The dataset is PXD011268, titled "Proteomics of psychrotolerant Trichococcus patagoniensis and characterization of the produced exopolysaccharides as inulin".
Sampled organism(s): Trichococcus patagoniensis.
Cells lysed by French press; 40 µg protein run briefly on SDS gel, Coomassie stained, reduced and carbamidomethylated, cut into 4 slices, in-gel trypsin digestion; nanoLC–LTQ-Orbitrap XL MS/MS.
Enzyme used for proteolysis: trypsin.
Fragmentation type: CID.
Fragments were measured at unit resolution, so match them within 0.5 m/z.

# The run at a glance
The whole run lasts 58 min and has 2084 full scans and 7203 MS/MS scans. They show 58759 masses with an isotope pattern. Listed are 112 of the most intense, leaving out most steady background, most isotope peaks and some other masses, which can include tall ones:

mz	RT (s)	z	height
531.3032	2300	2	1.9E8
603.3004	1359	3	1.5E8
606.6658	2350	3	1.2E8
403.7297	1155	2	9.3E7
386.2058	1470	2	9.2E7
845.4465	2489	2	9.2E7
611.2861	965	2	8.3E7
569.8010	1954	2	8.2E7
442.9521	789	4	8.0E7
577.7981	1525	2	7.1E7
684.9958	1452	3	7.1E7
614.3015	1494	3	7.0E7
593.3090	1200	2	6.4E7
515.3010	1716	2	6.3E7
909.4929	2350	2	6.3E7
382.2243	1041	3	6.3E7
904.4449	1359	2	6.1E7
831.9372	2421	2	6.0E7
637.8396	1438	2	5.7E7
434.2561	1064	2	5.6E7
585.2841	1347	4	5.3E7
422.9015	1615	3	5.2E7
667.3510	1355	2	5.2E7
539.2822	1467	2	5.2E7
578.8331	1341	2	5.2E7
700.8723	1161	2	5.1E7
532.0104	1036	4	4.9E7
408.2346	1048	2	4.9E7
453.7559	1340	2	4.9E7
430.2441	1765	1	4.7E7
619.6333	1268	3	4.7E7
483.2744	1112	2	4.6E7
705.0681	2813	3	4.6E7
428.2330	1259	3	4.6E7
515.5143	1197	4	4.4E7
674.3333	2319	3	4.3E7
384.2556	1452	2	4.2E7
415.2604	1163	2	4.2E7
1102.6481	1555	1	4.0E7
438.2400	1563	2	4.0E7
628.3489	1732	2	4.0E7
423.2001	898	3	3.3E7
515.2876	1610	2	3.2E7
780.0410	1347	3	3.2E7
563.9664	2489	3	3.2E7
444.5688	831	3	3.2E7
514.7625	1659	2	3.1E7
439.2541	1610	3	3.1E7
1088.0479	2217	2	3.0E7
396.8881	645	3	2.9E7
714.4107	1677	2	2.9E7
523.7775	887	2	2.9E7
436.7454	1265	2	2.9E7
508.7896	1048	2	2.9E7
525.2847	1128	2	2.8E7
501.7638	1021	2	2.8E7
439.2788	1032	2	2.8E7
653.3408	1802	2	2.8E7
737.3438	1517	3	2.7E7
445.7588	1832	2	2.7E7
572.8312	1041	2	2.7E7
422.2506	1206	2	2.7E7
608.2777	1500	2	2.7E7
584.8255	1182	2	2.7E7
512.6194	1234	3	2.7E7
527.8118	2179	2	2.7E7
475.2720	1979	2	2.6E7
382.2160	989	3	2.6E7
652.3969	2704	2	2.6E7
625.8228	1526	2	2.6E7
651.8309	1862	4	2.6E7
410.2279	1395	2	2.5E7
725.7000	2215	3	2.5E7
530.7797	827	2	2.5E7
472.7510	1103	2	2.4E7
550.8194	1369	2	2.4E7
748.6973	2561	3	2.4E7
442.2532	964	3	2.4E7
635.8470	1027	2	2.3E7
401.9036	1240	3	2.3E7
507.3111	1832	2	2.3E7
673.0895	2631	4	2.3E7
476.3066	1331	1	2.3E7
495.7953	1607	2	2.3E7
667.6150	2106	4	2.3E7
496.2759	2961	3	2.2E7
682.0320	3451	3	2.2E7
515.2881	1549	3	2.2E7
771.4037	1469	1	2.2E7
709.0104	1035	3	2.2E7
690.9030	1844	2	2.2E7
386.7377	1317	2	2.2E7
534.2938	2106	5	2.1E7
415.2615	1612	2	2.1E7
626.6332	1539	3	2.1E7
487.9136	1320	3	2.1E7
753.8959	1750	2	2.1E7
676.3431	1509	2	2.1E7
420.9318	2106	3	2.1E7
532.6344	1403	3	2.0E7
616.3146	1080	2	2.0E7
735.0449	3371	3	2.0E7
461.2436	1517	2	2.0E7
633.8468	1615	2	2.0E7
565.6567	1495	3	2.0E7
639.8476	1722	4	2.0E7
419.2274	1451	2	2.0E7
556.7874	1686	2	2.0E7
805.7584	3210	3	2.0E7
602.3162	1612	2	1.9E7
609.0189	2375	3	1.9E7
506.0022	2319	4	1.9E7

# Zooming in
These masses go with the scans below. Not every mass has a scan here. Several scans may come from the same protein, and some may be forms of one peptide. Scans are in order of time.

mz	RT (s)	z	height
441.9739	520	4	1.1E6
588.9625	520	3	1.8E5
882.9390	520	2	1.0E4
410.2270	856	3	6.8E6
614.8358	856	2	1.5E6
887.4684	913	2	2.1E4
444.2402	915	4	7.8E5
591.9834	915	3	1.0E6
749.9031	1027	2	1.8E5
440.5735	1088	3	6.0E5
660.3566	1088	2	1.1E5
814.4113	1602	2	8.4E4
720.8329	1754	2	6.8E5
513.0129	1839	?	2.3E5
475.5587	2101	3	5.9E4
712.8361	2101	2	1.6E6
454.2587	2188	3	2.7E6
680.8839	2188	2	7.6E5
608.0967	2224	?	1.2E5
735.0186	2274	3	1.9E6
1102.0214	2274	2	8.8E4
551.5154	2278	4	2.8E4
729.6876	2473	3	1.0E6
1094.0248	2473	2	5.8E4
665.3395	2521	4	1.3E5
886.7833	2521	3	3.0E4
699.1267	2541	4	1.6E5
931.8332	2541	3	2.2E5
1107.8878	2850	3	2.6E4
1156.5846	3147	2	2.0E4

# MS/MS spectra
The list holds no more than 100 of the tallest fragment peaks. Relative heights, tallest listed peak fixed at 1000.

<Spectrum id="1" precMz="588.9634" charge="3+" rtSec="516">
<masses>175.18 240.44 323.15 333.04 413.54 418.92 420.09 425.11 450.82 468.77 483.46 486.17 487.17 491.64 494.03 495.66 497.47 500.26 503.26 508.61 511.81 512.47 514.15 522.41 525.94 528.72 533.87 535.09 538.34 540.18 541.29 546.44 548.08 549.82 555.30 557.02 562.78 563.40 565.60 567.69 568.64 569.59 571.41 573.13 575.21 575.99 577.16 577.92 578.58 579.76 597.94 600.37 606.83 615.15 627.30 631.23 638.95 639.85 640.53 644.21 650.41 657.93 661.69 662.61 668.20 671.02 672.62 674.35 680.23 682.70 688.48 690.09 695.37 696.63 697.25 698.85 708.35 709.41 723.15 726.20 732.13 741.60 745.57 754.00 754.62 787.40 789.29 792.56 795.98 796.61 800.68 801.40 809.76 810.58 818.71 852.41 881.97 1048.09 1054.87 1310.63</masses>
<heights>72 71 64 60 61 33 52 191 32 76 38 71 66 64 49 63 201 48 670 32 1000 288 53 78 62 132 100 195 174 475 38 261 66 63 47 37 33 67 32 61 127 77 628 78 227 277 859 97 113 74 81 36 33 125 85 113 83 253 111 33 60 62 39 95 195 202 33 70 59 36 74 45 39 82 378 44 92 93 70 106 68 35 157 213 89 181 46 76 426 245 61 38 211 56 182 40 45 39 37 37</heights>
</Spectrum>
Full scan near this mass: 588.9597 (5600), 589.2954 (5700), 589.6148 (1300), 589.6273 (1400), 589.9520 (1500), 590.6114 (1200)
Explained peaks: 175.18: y1, 425.11: y3, 540.18: y4, 668.20: y5, 511.81: y8^2, 575.99: y9^2, 639.85: y10^2, 697.25: y11^2, 754.00: y12^2, 818.71: y13^2, 615.15: b5, 671.02: b11^2, 795.98: b13^2, 726.20: b6-17, 541.29: y4 M+1
Sequence: (+42.01)-SENNQKPTRQDLHR, very strong

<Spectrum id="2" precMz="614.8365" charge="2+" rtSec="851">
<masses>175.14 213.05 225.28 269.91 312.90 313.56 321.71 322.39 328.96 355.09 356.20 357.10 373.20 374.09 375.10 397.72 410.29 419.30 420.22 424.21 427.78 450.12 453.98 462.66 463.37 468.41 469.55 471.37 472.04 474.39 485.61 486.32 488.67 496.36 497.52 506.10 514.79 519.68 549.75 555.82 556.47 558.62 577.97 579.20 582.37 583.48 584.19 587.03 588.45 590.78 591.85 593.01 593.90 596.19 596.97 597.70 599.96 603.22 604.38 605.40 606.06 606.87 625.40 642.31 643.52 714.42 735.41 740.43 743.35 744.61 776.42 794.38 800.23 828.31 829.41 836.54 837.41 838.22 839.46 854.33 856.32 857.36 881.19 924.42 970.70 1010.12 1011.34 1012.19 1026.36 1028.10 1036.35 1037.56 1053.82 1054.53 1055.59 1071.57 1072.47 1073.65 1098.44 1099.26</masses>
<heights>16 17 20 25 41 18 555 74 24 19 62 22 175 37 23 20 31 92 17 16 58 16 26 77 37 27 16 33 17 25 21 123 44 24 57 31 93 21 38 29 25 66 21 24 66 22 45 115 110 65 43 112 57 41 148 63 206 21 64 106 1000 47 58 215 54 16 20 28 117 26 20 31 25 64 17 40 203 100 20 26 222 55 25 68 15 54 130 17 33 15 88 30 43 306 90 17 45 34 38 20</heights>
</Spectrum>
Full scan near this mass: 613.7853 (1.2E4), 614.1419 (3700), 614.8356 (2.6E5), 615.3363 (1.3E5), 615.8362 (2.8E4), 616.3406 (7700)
Explained peaks: 175.14: y1, 373.20: y3, 486.32: y4, 642.31: y5, 321.71: y5^2, 427.78: y7^2, 514.79: y9^2, 743.35: b7, 856.32: b8, 1054.53: b10, 356.20: y3-17, 625.40: y5-17, 740.43: y6-17, 836.54: y7-18, 837.41: y7-17, 606.06: precursor-18^2, 374.09: y3 M+1, 838.22: y7-17 M+1, 857.36: b8 M+1, 1055.59: b10 M+1
Sequence: LSSSPDRIPTR, very strong

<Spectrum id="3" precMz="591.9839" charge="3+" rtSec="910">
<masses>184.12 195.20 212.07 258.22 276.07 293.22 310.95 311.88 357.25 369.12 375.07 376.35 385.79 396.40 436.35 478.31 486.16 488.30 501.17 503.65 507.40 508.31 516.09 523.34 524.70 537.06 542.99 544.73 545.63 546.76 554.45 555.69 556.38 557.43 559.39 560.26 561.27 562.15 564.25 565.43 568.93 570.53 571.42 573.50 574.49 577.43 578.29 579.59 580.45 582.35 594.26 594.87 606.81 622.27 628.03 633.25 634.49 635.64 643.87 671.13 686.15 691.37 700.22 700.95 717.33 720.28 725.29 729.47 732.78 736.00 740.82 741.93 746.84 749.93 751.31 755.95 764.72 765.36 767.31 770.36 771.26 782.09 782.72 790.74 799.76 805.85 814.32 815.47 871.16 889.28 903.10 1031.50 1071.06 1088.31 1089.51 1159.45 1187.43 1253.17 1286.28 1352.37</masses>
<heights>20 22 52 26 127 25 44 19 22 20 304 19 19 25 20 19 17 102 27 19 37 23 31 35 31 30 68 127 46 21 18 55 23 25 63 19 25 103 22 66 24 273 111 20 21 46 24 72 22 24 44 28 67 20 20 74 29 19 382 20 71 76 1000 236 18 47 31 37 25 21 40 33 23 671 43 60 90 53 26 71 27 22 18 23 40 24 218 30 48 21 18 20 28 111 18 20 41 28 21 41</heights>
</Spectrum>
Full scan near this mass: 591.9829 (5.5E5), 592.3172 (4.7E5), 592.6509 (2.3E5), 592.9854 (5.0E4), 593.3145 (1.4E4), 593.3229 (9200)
Explained peaks: 562.15: y6, 633.25: y7, 770.36: y8, 516.09: y10^2, 1088.31: y11, 544.73: y11^2, 1187.43: y12, 594.26: y12^2, 643.87: y13^2, 700.22: y14^2, 749.93: y15^2, 276.07: b2, 375.07: b3, 488.30: b4, 606.81: b11^2, 729.47: b14^2, 764.72: b15^2, 725.29: b7-18, 814.32: b16^2 or y16^2, 771.26: y8 M+1, 1089.51: y11 M+1
Sequence: M(+15.99)KVIVVGC(+57.02)THAGTSAVK, very strong

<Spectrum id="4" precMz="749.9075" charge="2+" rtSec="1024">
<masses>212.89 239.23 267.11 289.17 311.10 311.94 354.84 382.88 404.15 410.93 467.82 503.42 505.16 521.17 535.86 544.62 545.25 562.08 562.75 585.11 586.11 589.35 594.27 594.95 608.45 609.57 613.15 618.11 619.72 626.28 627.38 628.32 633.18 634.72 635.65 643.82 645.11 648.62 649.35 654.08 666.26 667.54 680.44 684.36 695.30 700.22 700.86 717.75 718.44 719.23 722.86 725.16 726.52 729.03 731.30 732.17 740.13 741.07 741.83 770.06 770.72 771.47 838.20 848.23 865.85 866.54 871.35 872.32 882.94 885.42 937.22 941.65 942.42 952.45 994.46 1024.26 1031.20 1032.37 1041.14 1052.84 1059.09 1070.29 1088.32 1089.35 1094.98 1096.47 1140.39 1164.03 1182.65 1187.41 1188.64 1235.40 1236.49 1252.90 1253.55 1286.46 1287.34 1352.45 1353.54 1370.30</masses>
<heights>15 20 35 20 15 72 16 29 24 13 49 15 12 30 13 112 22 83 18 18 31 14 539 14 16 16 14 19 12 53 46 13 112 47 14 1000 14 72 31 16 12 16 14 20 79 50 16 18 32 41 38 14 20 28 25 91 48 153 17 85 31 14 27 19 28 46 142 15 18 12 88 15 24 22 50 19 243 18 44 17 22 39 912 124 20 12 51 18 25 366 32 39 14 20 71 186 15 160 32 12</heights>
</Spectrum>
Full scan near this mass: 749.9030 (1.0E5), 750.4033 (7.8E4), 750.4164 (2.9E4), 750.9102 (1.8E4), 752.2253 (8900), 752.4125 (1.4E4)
Against scan 3, this peptide measures about 275.13 Da lighter. Shared peaks include scan 3's y7, y8, y11, y11^2, y12, y12^2, y13^2 and y14^2.
Explained peaks: 404.15: y4, 562.08: y6, 633.18: y7, 770.06: y8, 871.35: y9, 1031.20: y10, 1088.32: y11, 544.62: y11^2, 1187.41: y12, 594.27: y12^2, 1286.46: y13, 643.82: y13^2, 700.22: y14^2, 311.94: b3, 729.03: b7, 937.22: b9, 994.46: b10, 1253.55: b13, 1352.45: b14, 1070.29: y11-18, 1235.40: b13-18, 838.20: a8, 872.32: y9 M+1, 1032.37: y10 M+1, 1089.35: y11 M+1, 1236.49: b13-18 M+1, 1287.34: y13 M+1, 1353.54: b14 M+1
Sequence: VIVVGC(+57.02)THAGTSAVK, very strong

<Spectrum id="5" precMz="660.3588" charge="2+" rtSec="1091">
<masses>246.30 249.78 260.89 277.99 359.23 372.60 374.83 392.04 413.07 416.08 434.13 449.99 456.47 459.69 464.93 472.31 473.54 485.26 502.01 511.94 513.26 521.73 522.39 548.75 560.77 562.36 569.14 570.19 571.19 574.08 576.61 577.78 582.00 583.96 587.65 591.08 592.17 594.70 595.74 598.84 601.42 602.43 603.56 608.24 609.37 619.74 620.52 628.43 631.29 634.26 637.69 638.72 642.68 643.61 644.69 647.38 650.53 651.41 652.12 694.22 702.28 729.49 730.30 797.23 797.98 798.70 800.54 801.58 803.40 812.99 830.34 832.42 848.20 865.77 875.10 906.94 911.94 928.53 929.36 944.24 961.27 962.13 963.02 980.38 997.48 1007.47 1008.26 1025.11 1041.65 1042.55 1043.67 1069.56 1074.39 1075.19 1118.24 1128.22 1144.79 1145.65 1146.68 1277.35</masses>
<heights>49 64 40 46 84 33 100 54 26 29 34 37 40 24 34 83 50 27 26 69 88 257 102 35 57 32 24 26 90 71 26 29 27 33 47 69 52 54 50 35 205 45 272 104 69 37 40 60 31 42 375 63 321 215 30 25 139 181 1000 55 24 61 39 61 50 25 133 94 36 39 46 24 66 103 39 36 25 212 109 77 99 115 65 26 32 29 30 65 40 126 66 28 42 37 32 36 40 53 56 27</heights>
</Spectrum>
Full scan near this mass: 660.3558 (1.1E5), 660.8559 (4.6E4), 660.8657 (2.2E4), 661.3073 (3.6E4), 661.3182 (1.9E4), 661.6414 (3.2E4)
Explained peaks: 359.23: y3, 472.31: y4, 601.42: y5, 729.49: y6, 800.54: y7, 928.53: y8, 1042.55: y9, 521.73: y9^2, 603.56: y10^2, 1145.65: b10, 702.28: b6-17, 830.34: b7-18, 651.41: precursor-18^2, 602.43: y5 M+1, 929.36: y8 M+1, 1043.67: y9 M+1
Sequence: NYNQAKEIIAR, very strong

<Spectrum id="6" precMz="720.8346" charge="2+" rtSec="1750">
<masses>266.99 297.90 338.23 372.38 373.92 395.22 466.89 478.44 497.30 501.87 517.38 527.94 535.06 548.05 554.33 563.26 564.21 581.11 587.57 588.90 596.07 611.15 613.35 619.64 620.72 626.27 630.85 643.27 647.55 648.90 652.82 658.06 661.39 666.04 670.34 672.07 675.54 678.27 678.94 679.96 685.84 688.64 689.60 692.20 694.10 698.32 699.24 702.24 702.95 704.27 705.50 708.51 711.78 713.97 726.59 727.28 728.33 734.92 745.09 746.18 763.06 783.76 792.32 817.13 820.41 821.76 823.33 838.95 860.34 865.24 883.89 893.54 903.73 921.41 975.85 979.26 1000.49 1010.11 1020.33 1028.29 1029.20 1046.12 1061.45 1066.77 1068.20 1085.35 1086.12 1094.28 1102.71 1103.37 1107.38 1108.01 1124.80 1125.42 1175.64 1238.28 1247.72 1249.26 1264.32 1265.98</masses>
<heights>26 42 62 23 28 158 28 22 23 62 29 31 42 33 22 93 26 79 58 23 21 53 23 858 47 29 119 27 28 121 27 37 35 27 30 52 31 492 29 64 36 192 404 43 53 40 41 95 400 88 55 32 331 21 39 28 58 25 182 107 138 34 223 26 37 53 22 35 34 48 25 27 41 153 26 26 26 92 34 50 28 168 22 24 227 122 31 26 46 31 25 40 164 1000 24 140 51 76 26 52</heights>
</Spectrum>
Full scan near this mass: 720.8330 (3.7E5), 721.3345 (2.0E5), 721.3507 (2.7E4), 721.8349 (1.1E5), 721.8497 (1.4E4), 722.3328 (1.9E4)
Explained peaks: 395.22: y3, 581.11: y4, 678.27: y5, 792.32: y6, 921.41: y7, 1068.20: y8, 1125.42: y9, 1238.28: y10, 619.64: y10^2, 648.90: b6, 763.06: b7, 860.34: b8, 1046.12: b9, 1103.37: b10, 1107.38: y9-18, 745.09: b7-18, 1028.29: b9-18, 1085.35: b10-18, 1249.26: b11-17, 563.26: y9^2 or y4-18, 711.78: precursor-18^2
Sequence: TTIGM(+15.99)ENPWGYR, very strong

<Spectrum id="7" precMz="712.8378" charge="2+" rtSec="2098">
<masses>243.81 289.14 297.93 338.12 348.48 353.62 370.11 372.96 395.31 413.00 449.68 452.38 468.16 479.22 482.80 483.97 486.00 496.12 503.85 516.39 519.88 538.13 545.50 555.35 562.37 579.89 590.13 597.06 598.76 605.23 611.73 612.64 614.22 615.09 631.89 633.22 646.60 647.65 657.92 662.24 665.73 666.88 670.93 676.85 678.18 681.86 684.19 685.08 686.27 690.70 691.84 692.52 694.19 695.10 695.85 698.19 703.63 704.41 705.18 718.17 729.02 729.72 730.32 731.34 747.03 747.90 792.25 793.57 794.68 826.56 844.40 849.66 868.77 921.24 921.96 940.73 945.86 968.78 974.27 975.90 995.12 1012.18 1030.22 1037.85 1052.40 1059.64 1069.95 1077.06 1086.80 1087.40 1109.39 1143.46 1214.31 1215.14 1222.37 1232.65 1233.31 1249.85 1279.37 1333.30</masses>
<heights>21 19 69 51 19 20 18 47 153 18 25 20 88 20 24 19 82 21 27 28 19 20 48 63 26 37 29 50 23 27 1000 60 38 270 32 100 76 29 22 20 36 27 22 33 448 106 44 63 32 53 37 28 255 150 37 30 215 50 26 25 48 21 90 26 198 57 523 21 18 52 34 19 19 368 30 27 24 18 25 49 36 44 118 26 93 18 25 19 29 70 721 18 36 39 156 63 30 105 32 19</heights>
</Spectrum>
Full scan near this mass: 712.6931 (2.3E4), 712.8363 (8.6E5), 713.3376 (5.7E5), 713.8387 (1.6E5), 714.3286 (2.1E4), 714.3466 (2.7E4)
Compared with scan 6, this peptide measures about 15.99 Da lighter. Shared peaks include that scan's y3, y5, y6 and y7. Shifted by that mass: scan 6's b6 to 633.22, b7 to 747.03, b8 to 844.40, b9 to 1030.22, b10 to 1087.40.
Explained peaks: 338.12: y2, 395.31: y3, 678.18: y5, 792.25: y6, 921.24: y7, 1052.40: y8, 1109.39: y9, 1222.37: y10, 611.73: y10^2, 372.96: b4, 633.22: b6, 747.03: b7, 844.40: b8, 1030.22: b9, 1087.40: b10, 297.93: b3-18, 486.00: b5-18, 615.09: b6-18, 730.32: b7-17, 1233.31: b11-17, 703.63: precursor-18^2, 731.34: b7-17 M+1, 747.90: b7 M+1
Sequence: TTIGMENPWGYR, very strong

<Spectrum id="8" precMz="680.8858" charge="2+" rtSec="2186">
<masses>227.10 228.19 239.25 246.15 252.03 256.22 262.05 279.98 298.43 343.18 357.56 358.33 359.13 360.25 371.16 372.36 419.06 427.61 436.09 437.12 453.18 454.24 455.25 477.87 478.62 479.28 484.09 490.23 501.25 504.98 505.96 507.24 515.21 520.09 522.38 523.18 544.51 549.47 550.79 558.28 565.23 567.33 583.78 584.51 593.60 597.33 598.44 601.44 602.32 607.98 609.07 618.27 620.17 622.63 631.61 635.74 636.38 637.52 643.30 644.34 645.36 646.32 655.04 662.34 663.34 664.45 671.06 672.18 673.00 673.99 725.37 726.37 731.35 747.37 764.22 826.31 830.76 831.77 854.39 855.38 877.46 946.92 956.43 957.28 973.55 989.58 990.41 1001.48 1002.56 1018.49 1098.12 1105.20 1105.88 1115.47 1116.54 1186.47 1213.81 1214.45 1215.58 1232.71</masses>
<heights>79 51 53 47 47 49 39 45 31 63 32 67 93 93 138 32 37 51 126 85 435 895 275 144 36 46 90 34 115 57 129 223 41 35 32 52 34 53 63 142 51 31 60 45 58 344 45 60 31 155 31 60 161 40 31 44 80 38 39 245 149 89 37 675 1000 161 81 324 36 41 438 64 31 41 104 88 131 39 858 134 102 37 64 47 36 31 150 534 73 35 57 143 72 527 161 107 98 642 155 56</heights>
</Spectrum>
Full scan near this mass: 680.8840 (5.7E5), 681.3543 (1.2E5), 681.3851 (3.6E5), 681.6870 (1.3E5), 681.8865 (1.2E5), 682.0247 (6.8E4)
Explained peaks: 246.15: y2, 507.24: y4, 764.22: y6, 877.46: y7, 990.41: y8, 256.22: b2, 371.16: b3, 484.09: b4, 597.33: b5, 725.37: b6, 854.39: b7, 1001.48: b8, 501.25: b8^2, 1115.47: b9, 558.28: b9^2, 1214.45: b10, 607.98: b10^2, 490.23: y4-17, 618.27: y5-18, 747.37: y6-17, 672.18: precursor-18^2, 598.44: b5 M+1, 726.37: b6 M+1, 855.38: b7 M+1, 1002.56: b8 M+1, 1116.54: b9 M+1, 1215.58: b10 M+1
Sequence: VRDILQEFNVK, very strong

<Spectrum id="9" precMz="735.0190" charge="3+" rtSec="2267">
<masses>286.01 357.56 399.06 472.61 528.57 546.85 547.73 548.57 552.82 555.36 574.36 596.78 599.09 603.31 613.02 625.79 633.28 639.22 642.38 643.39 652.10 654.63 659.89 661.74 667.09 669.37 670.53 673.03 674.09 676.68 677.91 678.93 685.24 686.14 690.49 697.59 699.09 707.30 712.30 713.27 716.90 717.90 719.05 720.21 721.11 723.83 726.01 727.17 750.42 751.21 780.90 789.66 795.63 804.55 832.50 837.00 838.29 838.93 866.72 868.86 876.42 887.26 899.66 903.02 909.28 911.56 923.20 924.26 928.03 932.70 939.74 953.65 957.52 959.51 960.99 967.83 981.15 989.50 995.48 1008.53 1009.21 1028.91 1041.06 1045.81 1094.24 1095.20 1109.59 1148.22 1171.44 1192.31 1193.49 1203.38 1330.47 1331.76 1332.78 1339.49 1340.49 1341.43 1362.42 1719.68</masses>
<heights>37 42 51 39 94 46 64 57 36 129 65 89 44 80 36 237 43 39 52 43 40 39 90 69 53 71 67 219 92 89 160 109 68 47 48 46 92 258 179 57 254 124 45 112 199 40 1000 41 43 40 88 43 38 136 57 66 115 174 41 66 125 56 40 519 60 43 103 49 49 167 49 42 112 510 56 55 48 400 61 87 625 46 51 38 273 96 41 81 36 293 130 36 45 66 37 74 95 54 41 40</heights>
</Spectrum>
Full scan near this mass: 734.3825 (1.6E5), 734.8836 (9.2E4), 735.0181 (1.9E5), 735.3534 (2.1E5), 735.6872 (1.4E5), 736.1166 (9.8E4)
Explained peaks: 574.36: y5, 721.11: y6, 1094.24: y9, 547.73: y9^2, 625.79: y10^2, 707.30: y11^2, 780.90: y12^2, 838.29: y13^2, 903.02: y14^2, 959.51: y15^2, 1009.21: y16^2, 673.03: y16^3, 953.65: b8, 1109.59: b9, 555.36: b9^2, 1028.91: b17^2, 1095.20: y9 M+1
Sequence: SVVLEDFYRPEFM(+15.99)PSNEK, very strong

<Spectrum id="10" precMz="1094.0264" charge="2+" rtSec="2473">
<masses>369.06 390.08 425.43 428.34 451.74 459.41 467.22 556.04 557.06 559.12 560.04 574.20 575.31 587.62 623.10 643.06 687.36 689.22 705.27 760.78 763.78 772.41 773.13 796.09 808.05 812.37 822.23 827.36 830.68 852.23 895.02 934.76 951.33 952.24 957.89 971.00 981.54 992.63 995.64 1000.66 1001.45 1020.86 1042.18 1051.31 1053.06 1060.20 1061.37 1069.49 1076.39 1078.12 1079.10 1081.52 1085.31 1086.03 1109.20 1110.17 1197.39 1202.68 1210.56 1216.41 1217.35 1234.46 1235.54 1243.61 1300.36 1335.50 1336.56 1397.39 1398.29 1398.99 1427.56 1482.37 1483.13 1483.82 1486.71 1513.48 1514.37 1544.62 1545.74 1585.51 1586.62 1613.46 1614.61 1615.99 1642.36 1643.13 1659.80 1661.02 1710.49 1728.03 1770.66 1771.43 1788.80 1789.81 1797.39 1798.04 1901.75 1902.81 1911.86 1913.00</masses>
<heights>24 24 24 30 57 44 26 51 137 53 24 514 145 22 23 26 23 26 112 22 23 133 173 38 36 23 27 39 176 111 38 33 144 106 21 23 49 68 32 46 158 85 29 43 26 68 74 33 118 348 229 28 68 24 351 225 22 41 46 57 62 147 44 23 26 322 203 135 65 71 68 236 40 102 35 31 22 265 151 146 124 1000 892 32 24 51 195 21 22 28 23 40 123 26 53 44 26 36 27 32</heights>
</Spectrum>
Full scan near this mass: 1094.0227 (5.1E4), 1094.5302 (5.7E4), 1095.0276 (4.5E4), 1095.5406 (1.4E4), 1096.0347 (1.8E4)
Against scan 9, this peptide measures about 16.00 Da lighter. Shared peaks include that scan's b9 and y5. Moved by the same mass, divided by the ion's charge: scan 9's b17^2 to 1020.86, y6 to 705.27, y9 to 1078.12, y13^2 to 830.68, y15^2 to 951.33.
Explained peaks: 390.08: y3, 574.20: y5, 705.27: y6, 852.23: y7, 1078.12: y9, 1234.46: y10, 1397.39: y11, 1544.62: y12, 1659.80: y13, 830.68: y13^2, 1788.80: y14, 1901.75: y15, 951.33: y15^2, 1001.45: y16^2, 643.06: b6, 1109.20: b9, 1335.50: b11, 1482.37: b12, 1613.46: b13, 1911.86: b16, 1020.86: b17^2, 556.04: y5-18, 557.06: y5-17, 1061.37: y9-17, 1216.41: y10-18, 1217.35: y10-17, 1770.66: y14-18, 772.41: b7-18, 773.13: y12^2 or b7-17, 575.31: y5 M+1, 1079.10: y9 M+1, 1110.17: b9 M+1, 1235.54: y10 M+1, 1336.56: b11 M+1, 1398.29: y11 M+1, 1545.74: y12 M+1, 1614.61: b13 M+1, 1789.81: y14 M+1, 1902.81: y15 M+1, 1913.00: b16 M+1
Sequence: SVVLEDFYRPEFMPSNEK, very strong

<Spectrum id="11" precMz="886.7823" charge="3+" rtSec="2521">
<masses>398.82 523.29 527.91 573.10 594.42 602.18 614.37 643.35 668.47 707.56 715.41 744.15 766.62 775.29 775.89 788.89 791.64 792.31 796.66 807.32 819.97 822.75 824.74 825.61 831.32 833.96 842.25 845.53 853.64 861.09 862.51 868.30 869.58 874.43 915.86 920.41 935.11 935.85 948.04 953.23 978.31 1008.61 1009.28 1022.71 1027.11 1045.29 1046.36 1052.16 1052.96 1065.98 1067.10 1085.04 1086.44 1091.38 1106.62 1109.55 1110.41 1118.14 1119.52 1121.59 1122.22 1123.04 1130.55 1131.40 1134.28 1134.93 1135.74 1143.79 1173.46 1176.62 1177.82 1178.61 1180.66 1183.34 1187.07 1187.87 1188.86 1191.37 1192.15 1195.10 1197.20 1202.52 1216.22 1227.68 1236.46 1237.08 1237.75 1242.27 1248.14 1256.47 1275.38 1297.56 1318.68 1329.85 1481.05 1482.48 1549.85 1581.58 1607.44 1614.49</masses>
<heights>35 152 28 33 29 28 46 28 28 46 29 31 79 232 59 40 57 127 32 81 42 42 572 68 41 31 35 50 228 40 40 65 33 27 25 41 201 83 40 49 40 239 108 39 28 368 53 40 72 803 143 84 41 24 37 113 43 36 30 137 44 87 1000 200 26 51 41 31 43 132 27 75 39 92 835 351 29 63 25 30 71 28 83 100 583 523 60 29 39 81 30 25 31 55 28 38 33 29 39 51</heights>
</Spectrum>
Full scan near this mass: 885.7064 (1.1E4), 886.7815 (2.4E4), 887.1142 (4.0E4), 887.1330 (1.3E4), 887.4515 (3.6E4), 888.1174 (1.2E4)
Against scan 10, this peptide measures about 471.29 Da heavier. Shared peaks include that scan's b6 and b9. Shifted by that mass, divided by the ion's charge: that scan's b17^2 to 1256.47 (b21^2 here), y5 to 1045.29 (y9 here), y6 to 1176.62 (y10 here), y9 to 1549.85 (y13 here), y13^2 to 1065.98 (y17^2 here).
Explained peaks: 1045.29: y9, 523.29: y9^2, 1176.62: y10, 1549.85: y13, 775.29: y13^2, 853.64: y14^2, 935.11: y15^2, 1008.61: y16^2, 1065.98: y17^2, 1130.55: y18^2, 1187.07: y19^2, 1236.46: y20^2, 824.74: y20^3, 643.35: b6, 1109.55: b9, 668.47: b11^2, 807.32: b13^2, 1085.04: b18^2, 1256.47: b21^2, 1121.59: y18-18^2, 1227.68: y20-18^2, 1046.36: y9 M+1, 1110.41: b9 M+1
Sequence: SVVLEDFYRPEFMPSNEKVLMK, very strong

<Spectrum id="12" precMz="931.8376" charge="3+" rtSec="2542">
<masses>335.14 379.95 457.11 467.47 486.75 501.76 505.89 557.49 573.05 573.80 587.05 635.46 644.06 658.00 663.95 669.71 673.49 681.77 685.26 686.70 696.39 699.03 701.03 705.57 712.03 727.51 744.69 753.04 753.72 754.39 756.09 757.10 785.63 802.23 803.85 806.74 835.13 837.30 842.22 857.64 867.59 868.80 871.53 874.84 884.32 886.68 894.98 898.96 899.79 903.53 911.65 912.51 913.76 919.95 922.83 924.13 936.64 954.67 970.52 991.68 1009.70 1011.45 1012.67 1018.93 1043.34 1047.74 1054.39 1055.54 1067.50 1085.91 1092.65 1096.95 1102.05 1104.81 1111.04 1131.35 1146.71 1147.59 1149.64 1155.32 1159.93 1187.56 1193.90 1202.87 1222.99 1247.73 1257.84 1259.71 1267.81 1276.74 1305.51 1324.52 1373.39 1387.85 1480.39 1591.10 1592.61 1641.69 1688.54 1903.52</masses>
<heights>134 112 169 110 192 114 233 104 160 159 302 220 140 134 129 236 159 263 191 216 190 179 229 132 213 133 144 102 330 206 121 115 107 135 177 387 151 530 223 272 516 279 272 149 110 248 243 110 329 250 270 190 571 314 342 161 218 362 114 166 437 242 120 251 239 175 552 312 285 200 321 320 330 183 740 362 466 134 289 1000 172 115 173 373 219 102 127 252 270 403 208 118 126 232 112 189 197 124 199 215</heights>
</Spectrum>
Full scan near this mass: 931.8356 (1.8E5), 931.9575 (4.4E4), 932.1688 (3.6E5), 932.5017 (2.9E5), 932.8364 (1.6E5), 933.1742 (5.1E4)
Explained peaks: 886.68: y8, 587.05: y11^2, 1259.71: y12, 1387.85: y13, 842.22: y23^3, 1305.51: b12, 954.67: b18^2, 1011.45: b19^2, 1054.39: b20^2, 1111.04: b21^2, 1146.71: b22^2, 1202.87: b23^2, 1324.52: b25^2, 970.52: y9-17, 894.98: b17-18^2
Sequence: IVGGQLMSKYDITQSANTLSLAIQNK, very strong

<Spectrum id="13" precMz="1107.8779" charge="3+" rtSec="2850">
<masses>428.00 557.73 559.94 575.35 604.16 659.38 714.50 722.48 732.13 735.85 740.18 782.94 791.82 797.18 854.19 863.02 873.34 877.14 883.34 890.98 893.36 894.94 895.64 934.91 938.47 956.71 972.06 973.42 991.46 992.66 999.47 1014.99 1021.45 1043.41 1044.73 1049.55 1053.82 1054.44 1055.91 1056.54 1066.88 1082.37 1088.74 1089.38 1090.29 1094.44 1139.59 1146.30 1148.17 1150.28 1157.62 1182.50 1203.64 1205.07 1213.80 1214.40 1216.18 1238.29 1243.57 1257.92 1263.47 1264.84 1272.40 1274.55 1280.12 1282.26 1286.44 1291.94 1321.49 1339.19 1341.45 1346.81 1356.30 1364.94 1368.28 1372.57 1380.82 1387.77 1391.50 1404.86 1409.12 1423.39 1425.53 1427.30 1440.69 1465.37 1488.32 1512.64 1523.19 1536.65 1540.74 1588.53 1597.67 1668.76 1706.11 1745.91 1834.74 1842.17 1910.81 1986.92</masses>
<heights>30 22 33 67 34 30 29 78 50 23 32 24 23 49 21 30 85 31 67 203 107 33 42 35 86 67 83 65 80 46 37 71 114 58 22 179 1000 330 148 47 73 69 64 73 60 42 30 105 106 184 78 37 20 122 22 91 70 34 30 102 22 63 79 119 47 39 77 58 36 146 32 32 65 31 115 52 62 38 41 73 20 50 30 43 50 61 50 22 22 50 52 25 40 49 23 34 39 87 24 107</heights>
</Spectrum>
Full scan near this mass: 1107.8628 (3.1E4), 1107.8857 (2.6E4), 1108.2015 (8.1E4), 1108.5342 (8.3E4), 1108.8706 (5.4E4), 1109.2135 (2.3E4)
Explained peaks: 575.35: y5, 722.48: y6, 1536.65: y15, 863.02: y17^2, 1157.62: y23^2, 1214.40: y24^2, 1540.74: b15, 1597.67: b16, 893.36: b18^2, 1205.07: y24-18^2, 991.46: b10-17, 992.66: b10-17 M+1
Sequence: GTQSTSGLYLNGFTIGSTGVNDASAEAFGLETR, strong

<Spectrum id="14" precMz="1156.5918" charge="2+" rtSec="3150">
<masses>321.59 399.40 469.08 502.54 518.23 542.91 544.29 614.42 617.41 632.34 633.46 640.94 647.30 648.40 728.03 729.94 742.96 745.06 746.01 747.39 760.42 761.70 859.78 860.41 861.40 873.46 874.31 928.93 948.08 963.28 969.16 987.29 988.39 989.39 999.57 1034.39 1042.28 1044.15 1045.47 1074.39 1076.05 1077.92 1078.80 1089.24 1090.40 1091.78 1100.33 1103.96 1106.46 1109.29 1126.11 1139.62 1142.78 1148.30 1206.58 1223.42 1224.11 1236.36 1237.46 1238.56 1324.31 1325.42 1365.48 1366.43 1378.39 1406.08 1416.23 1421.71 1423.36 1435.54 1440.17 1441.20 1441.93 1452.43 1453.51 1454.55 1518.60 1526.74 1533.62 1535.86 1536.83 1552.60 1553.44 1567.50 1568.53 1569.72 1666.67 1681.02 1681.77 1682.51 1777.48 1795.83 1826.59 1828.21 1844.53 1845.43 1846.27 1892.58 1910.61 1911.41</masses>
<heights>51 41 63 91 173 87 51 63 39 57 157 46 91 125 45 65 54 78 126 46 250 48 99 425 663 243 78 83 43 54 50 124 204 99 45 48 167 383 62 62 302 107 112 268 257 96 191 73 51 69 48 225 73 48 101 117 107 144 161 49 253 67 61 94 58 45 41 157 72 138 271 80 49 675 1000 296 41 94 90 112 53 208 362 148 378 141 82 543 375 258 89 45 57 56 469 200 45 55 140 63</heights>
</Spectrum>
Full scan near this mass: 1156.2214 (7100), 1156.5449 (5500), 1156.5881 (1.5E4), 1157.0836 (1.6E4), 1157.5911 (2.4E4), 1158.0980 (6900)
Explained peaks: 518.23: y4, 647.30: y5, 760.42: y6, 873.46: y7, 988.39: y8, 1089.24: y9, 1236.36: y10, 1365.48: y11, 1452.43: y12, 1567.50: y13, 1681.02: y14, 1100.33: y18^2, 469.08: b4, 632.34: b5, 860.41: b7, 1223.42: b10, 1552.60: b13, 1435.54: y12-17, 614.42: b5-18, 1206.58: b10-17, 1421.71: b12-18, 874.31: y7 M+1, 989.39: y8 M+1
Sequence: ILNKYLDSEFTDILEDDLR, very strong

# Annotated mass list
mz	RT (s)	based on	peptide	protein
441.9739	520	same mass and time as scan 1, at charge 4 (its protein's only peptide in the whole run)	(+42.01)-SENNQKPTRQDLHR	Uncharacterized protein DUF1510 (A0A2T5IMY9) (rests on one peptide)
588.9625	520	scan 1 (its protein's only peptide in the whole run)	(+42.01)-SENNQKPTRQDLHR	Uncharacterized protein DUF1510 (A0A2T5IMY9) (rests on one peptide)
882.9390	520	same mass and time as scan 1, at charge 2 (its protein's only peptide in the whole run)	(+42.01)-SENNQKPTRQDLHR	Uncharacterized protein DUF1510 (A0A2T5IMY9) (rests on one peptide)
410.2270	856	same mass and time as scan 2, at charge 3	LSSSPDRIPTR	23S rRNA m(5)U-1939 methyltransferase (A0A2T5IMB5)
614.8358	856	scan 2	LSSSPDRIPTR	23S rRNA m(5)U-1939 methyltransferase (A0A2T5IMB5)
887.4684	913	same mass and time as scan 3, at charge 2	M(+15.99)KVIVVGC(+57.02)THAGTSAVK	NADPH-dependent 2,4-dienoyl-CoA reductase/sulfur reductase-like enzyme (A0A2T5IR02)
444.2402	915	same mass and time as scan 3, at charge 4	M(+15.99)KVIVVGC(+57.02)THAGTSAVK	NADPH-dependent 2,4-dienoyl-CoA reductase/sulfur reductase-like enzyme (A0A2T5IR02)
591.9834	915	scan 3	M(+15.99)KVIVVGC(+57.02)THAGTSAVK	NADPH-dependent 2,4-dienoyl-CoA reductase/sulfur reductase-like enzyme (A0A2T5IR02)
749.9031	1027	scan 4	VIVVGC(+57.02)THAGTSAVK	NADPH-dependent 2,4-dienoyl-CoA reductase/sulfur reductase-like enzyme (A0A2T5IR02)
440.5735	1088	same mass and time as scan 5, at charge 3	NYNQAKEIIAR	NADPH-dependent 2,4-dienoyl-CoA reductase/sulfur reductase-like enzyme (A0A2T5IR02)
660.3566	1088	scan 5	NYNQAKEIIAR	NADPH-dependent 2,4-dienoyl-CoA reductase/sulfur reductase-like enzyme (A0A2T5IR02)
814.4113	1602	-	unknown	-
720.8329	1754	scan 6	TTIGM(+15.99)ENPWGYR	23S rRNA m(5)U-1939 methyltransferase (A0A2T5IMB5)
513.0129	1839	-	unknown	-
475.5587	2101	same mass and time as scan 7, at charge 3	TTIGMENPWGYR	23S rRNA m(5)U-1939 methyltransferase (A0A2T5IMB5)
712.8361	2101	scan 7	TTIGMENPWGYR	23S rRNA m(5)U-1939 methyltransferase (A0A2T5IMB5)
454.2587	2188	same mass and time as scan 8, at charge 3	VRDILQEFNVK	23S rRNA m(5)U-1939 methyltransferase (A0A2T5IMB5)
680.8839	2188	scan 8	VRDILQEFNVK	23S rRNA m(5)U-1939 methyltransferase (A0A2T5IMB5)
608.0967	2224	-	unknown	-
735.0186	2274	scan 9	SVVLEDFYRPEFM(+15.99)PSNEK	NADPH-dependent 2,4-dienoyl-CoA reductase/sulfur reductase-like enzyme (A0A2T5IR02)
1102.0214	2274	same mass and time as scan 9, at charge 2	SVVLEDFYRPEFM(+15.99)PSNEK	NADPH-dependent 2,4-dienoyl-CoA reductase/sulfur reductase-like enzyme (A0A2T5IR02)
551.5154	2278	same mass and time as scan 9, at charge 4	SVVLEDFYRPEFM(+15.99)PSNEK	NADPH-dependent 2,4-dienoyl-CoA reductase/sulfur reductase-like enzyme (A0A2T5IR02)
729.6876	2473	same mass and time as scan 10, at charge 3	SVVLEDFYRPEFMPSNEK	NADPH-dependent 2,4-dienoyl-CoA reductase/sulfur reductase-like enzyme (A0A2T5IR02)
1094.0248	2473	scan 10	SVVLEDFYRPEFMPSNEK	NADPH-dependent 2,4-dienoyl-CoA reductase/sulfur reductase-like enzyme (A0A2T5IR02)
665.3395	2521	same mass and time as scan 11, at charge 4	SVVLEDFYRPEFMPSNEKVLMK	NADPH-dependent 2,4-dienoyl-CoA reductase/sulfur reductase-like enzyme (A0A2T5IR02)
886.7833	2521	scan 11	SVVLEDFYRPEFMPSNEKVLMK	NADPH-dependent 2,4-dienoyl-CoA reductase/sulfur reductase-like enzyme (A0A2T5IR02)
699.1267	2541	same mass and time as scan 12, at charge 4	IVGGQLMSKYDITQSANTLSLAIQNK	NADPH-dependent 2,4-dienoyl-CoA reductase/sulfur reductase-like enzyme (A0A2T5IR02)
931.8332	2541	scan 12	IVGGQLMSKYDITQSANTLSLAIQNK	NADPH-dependent 2,4-dienoyl-CoA reductase/sulfur reductase-like enzyme (A0A2T5IR02)
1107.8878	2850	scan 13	GTQSTSGLYLNGFTIGSTGVNDASAEAFGLETR	NADPH-dependent 2,4-dienoyl-CoA reductase/sulfur reductase-like enzyme (A0A2T5IR02)
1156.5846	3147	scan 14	ILNKYLDSEFTDILEDDLR	NADPH-dependent 2,4-dienoyl-CoA reductase/sulfur reductase-like enzyme (A0A2T5IR02)

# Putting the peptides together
- Scans 2, 6, 7 and 8: 3 peptides of 23S rRNA m(5)U-1939 methyltransferase (C8U37_10689, A0A2T5IMB5). These scans cover residues 69-79, 124-135 and 181-191 of its 460 residues.
- Scans 3, 4, 5, 9, 10, 11, 12, 13 and 14: 8 peptides of NADPH-dependent 2,4-dienoyl-CoA reductase/sulfur reductase-like enzyme (C8U37_10186, A0A2T5IR02). These scans cover residues 1-17, 133-143, 182-200, 322-376 and 386-411 of its 452 residues.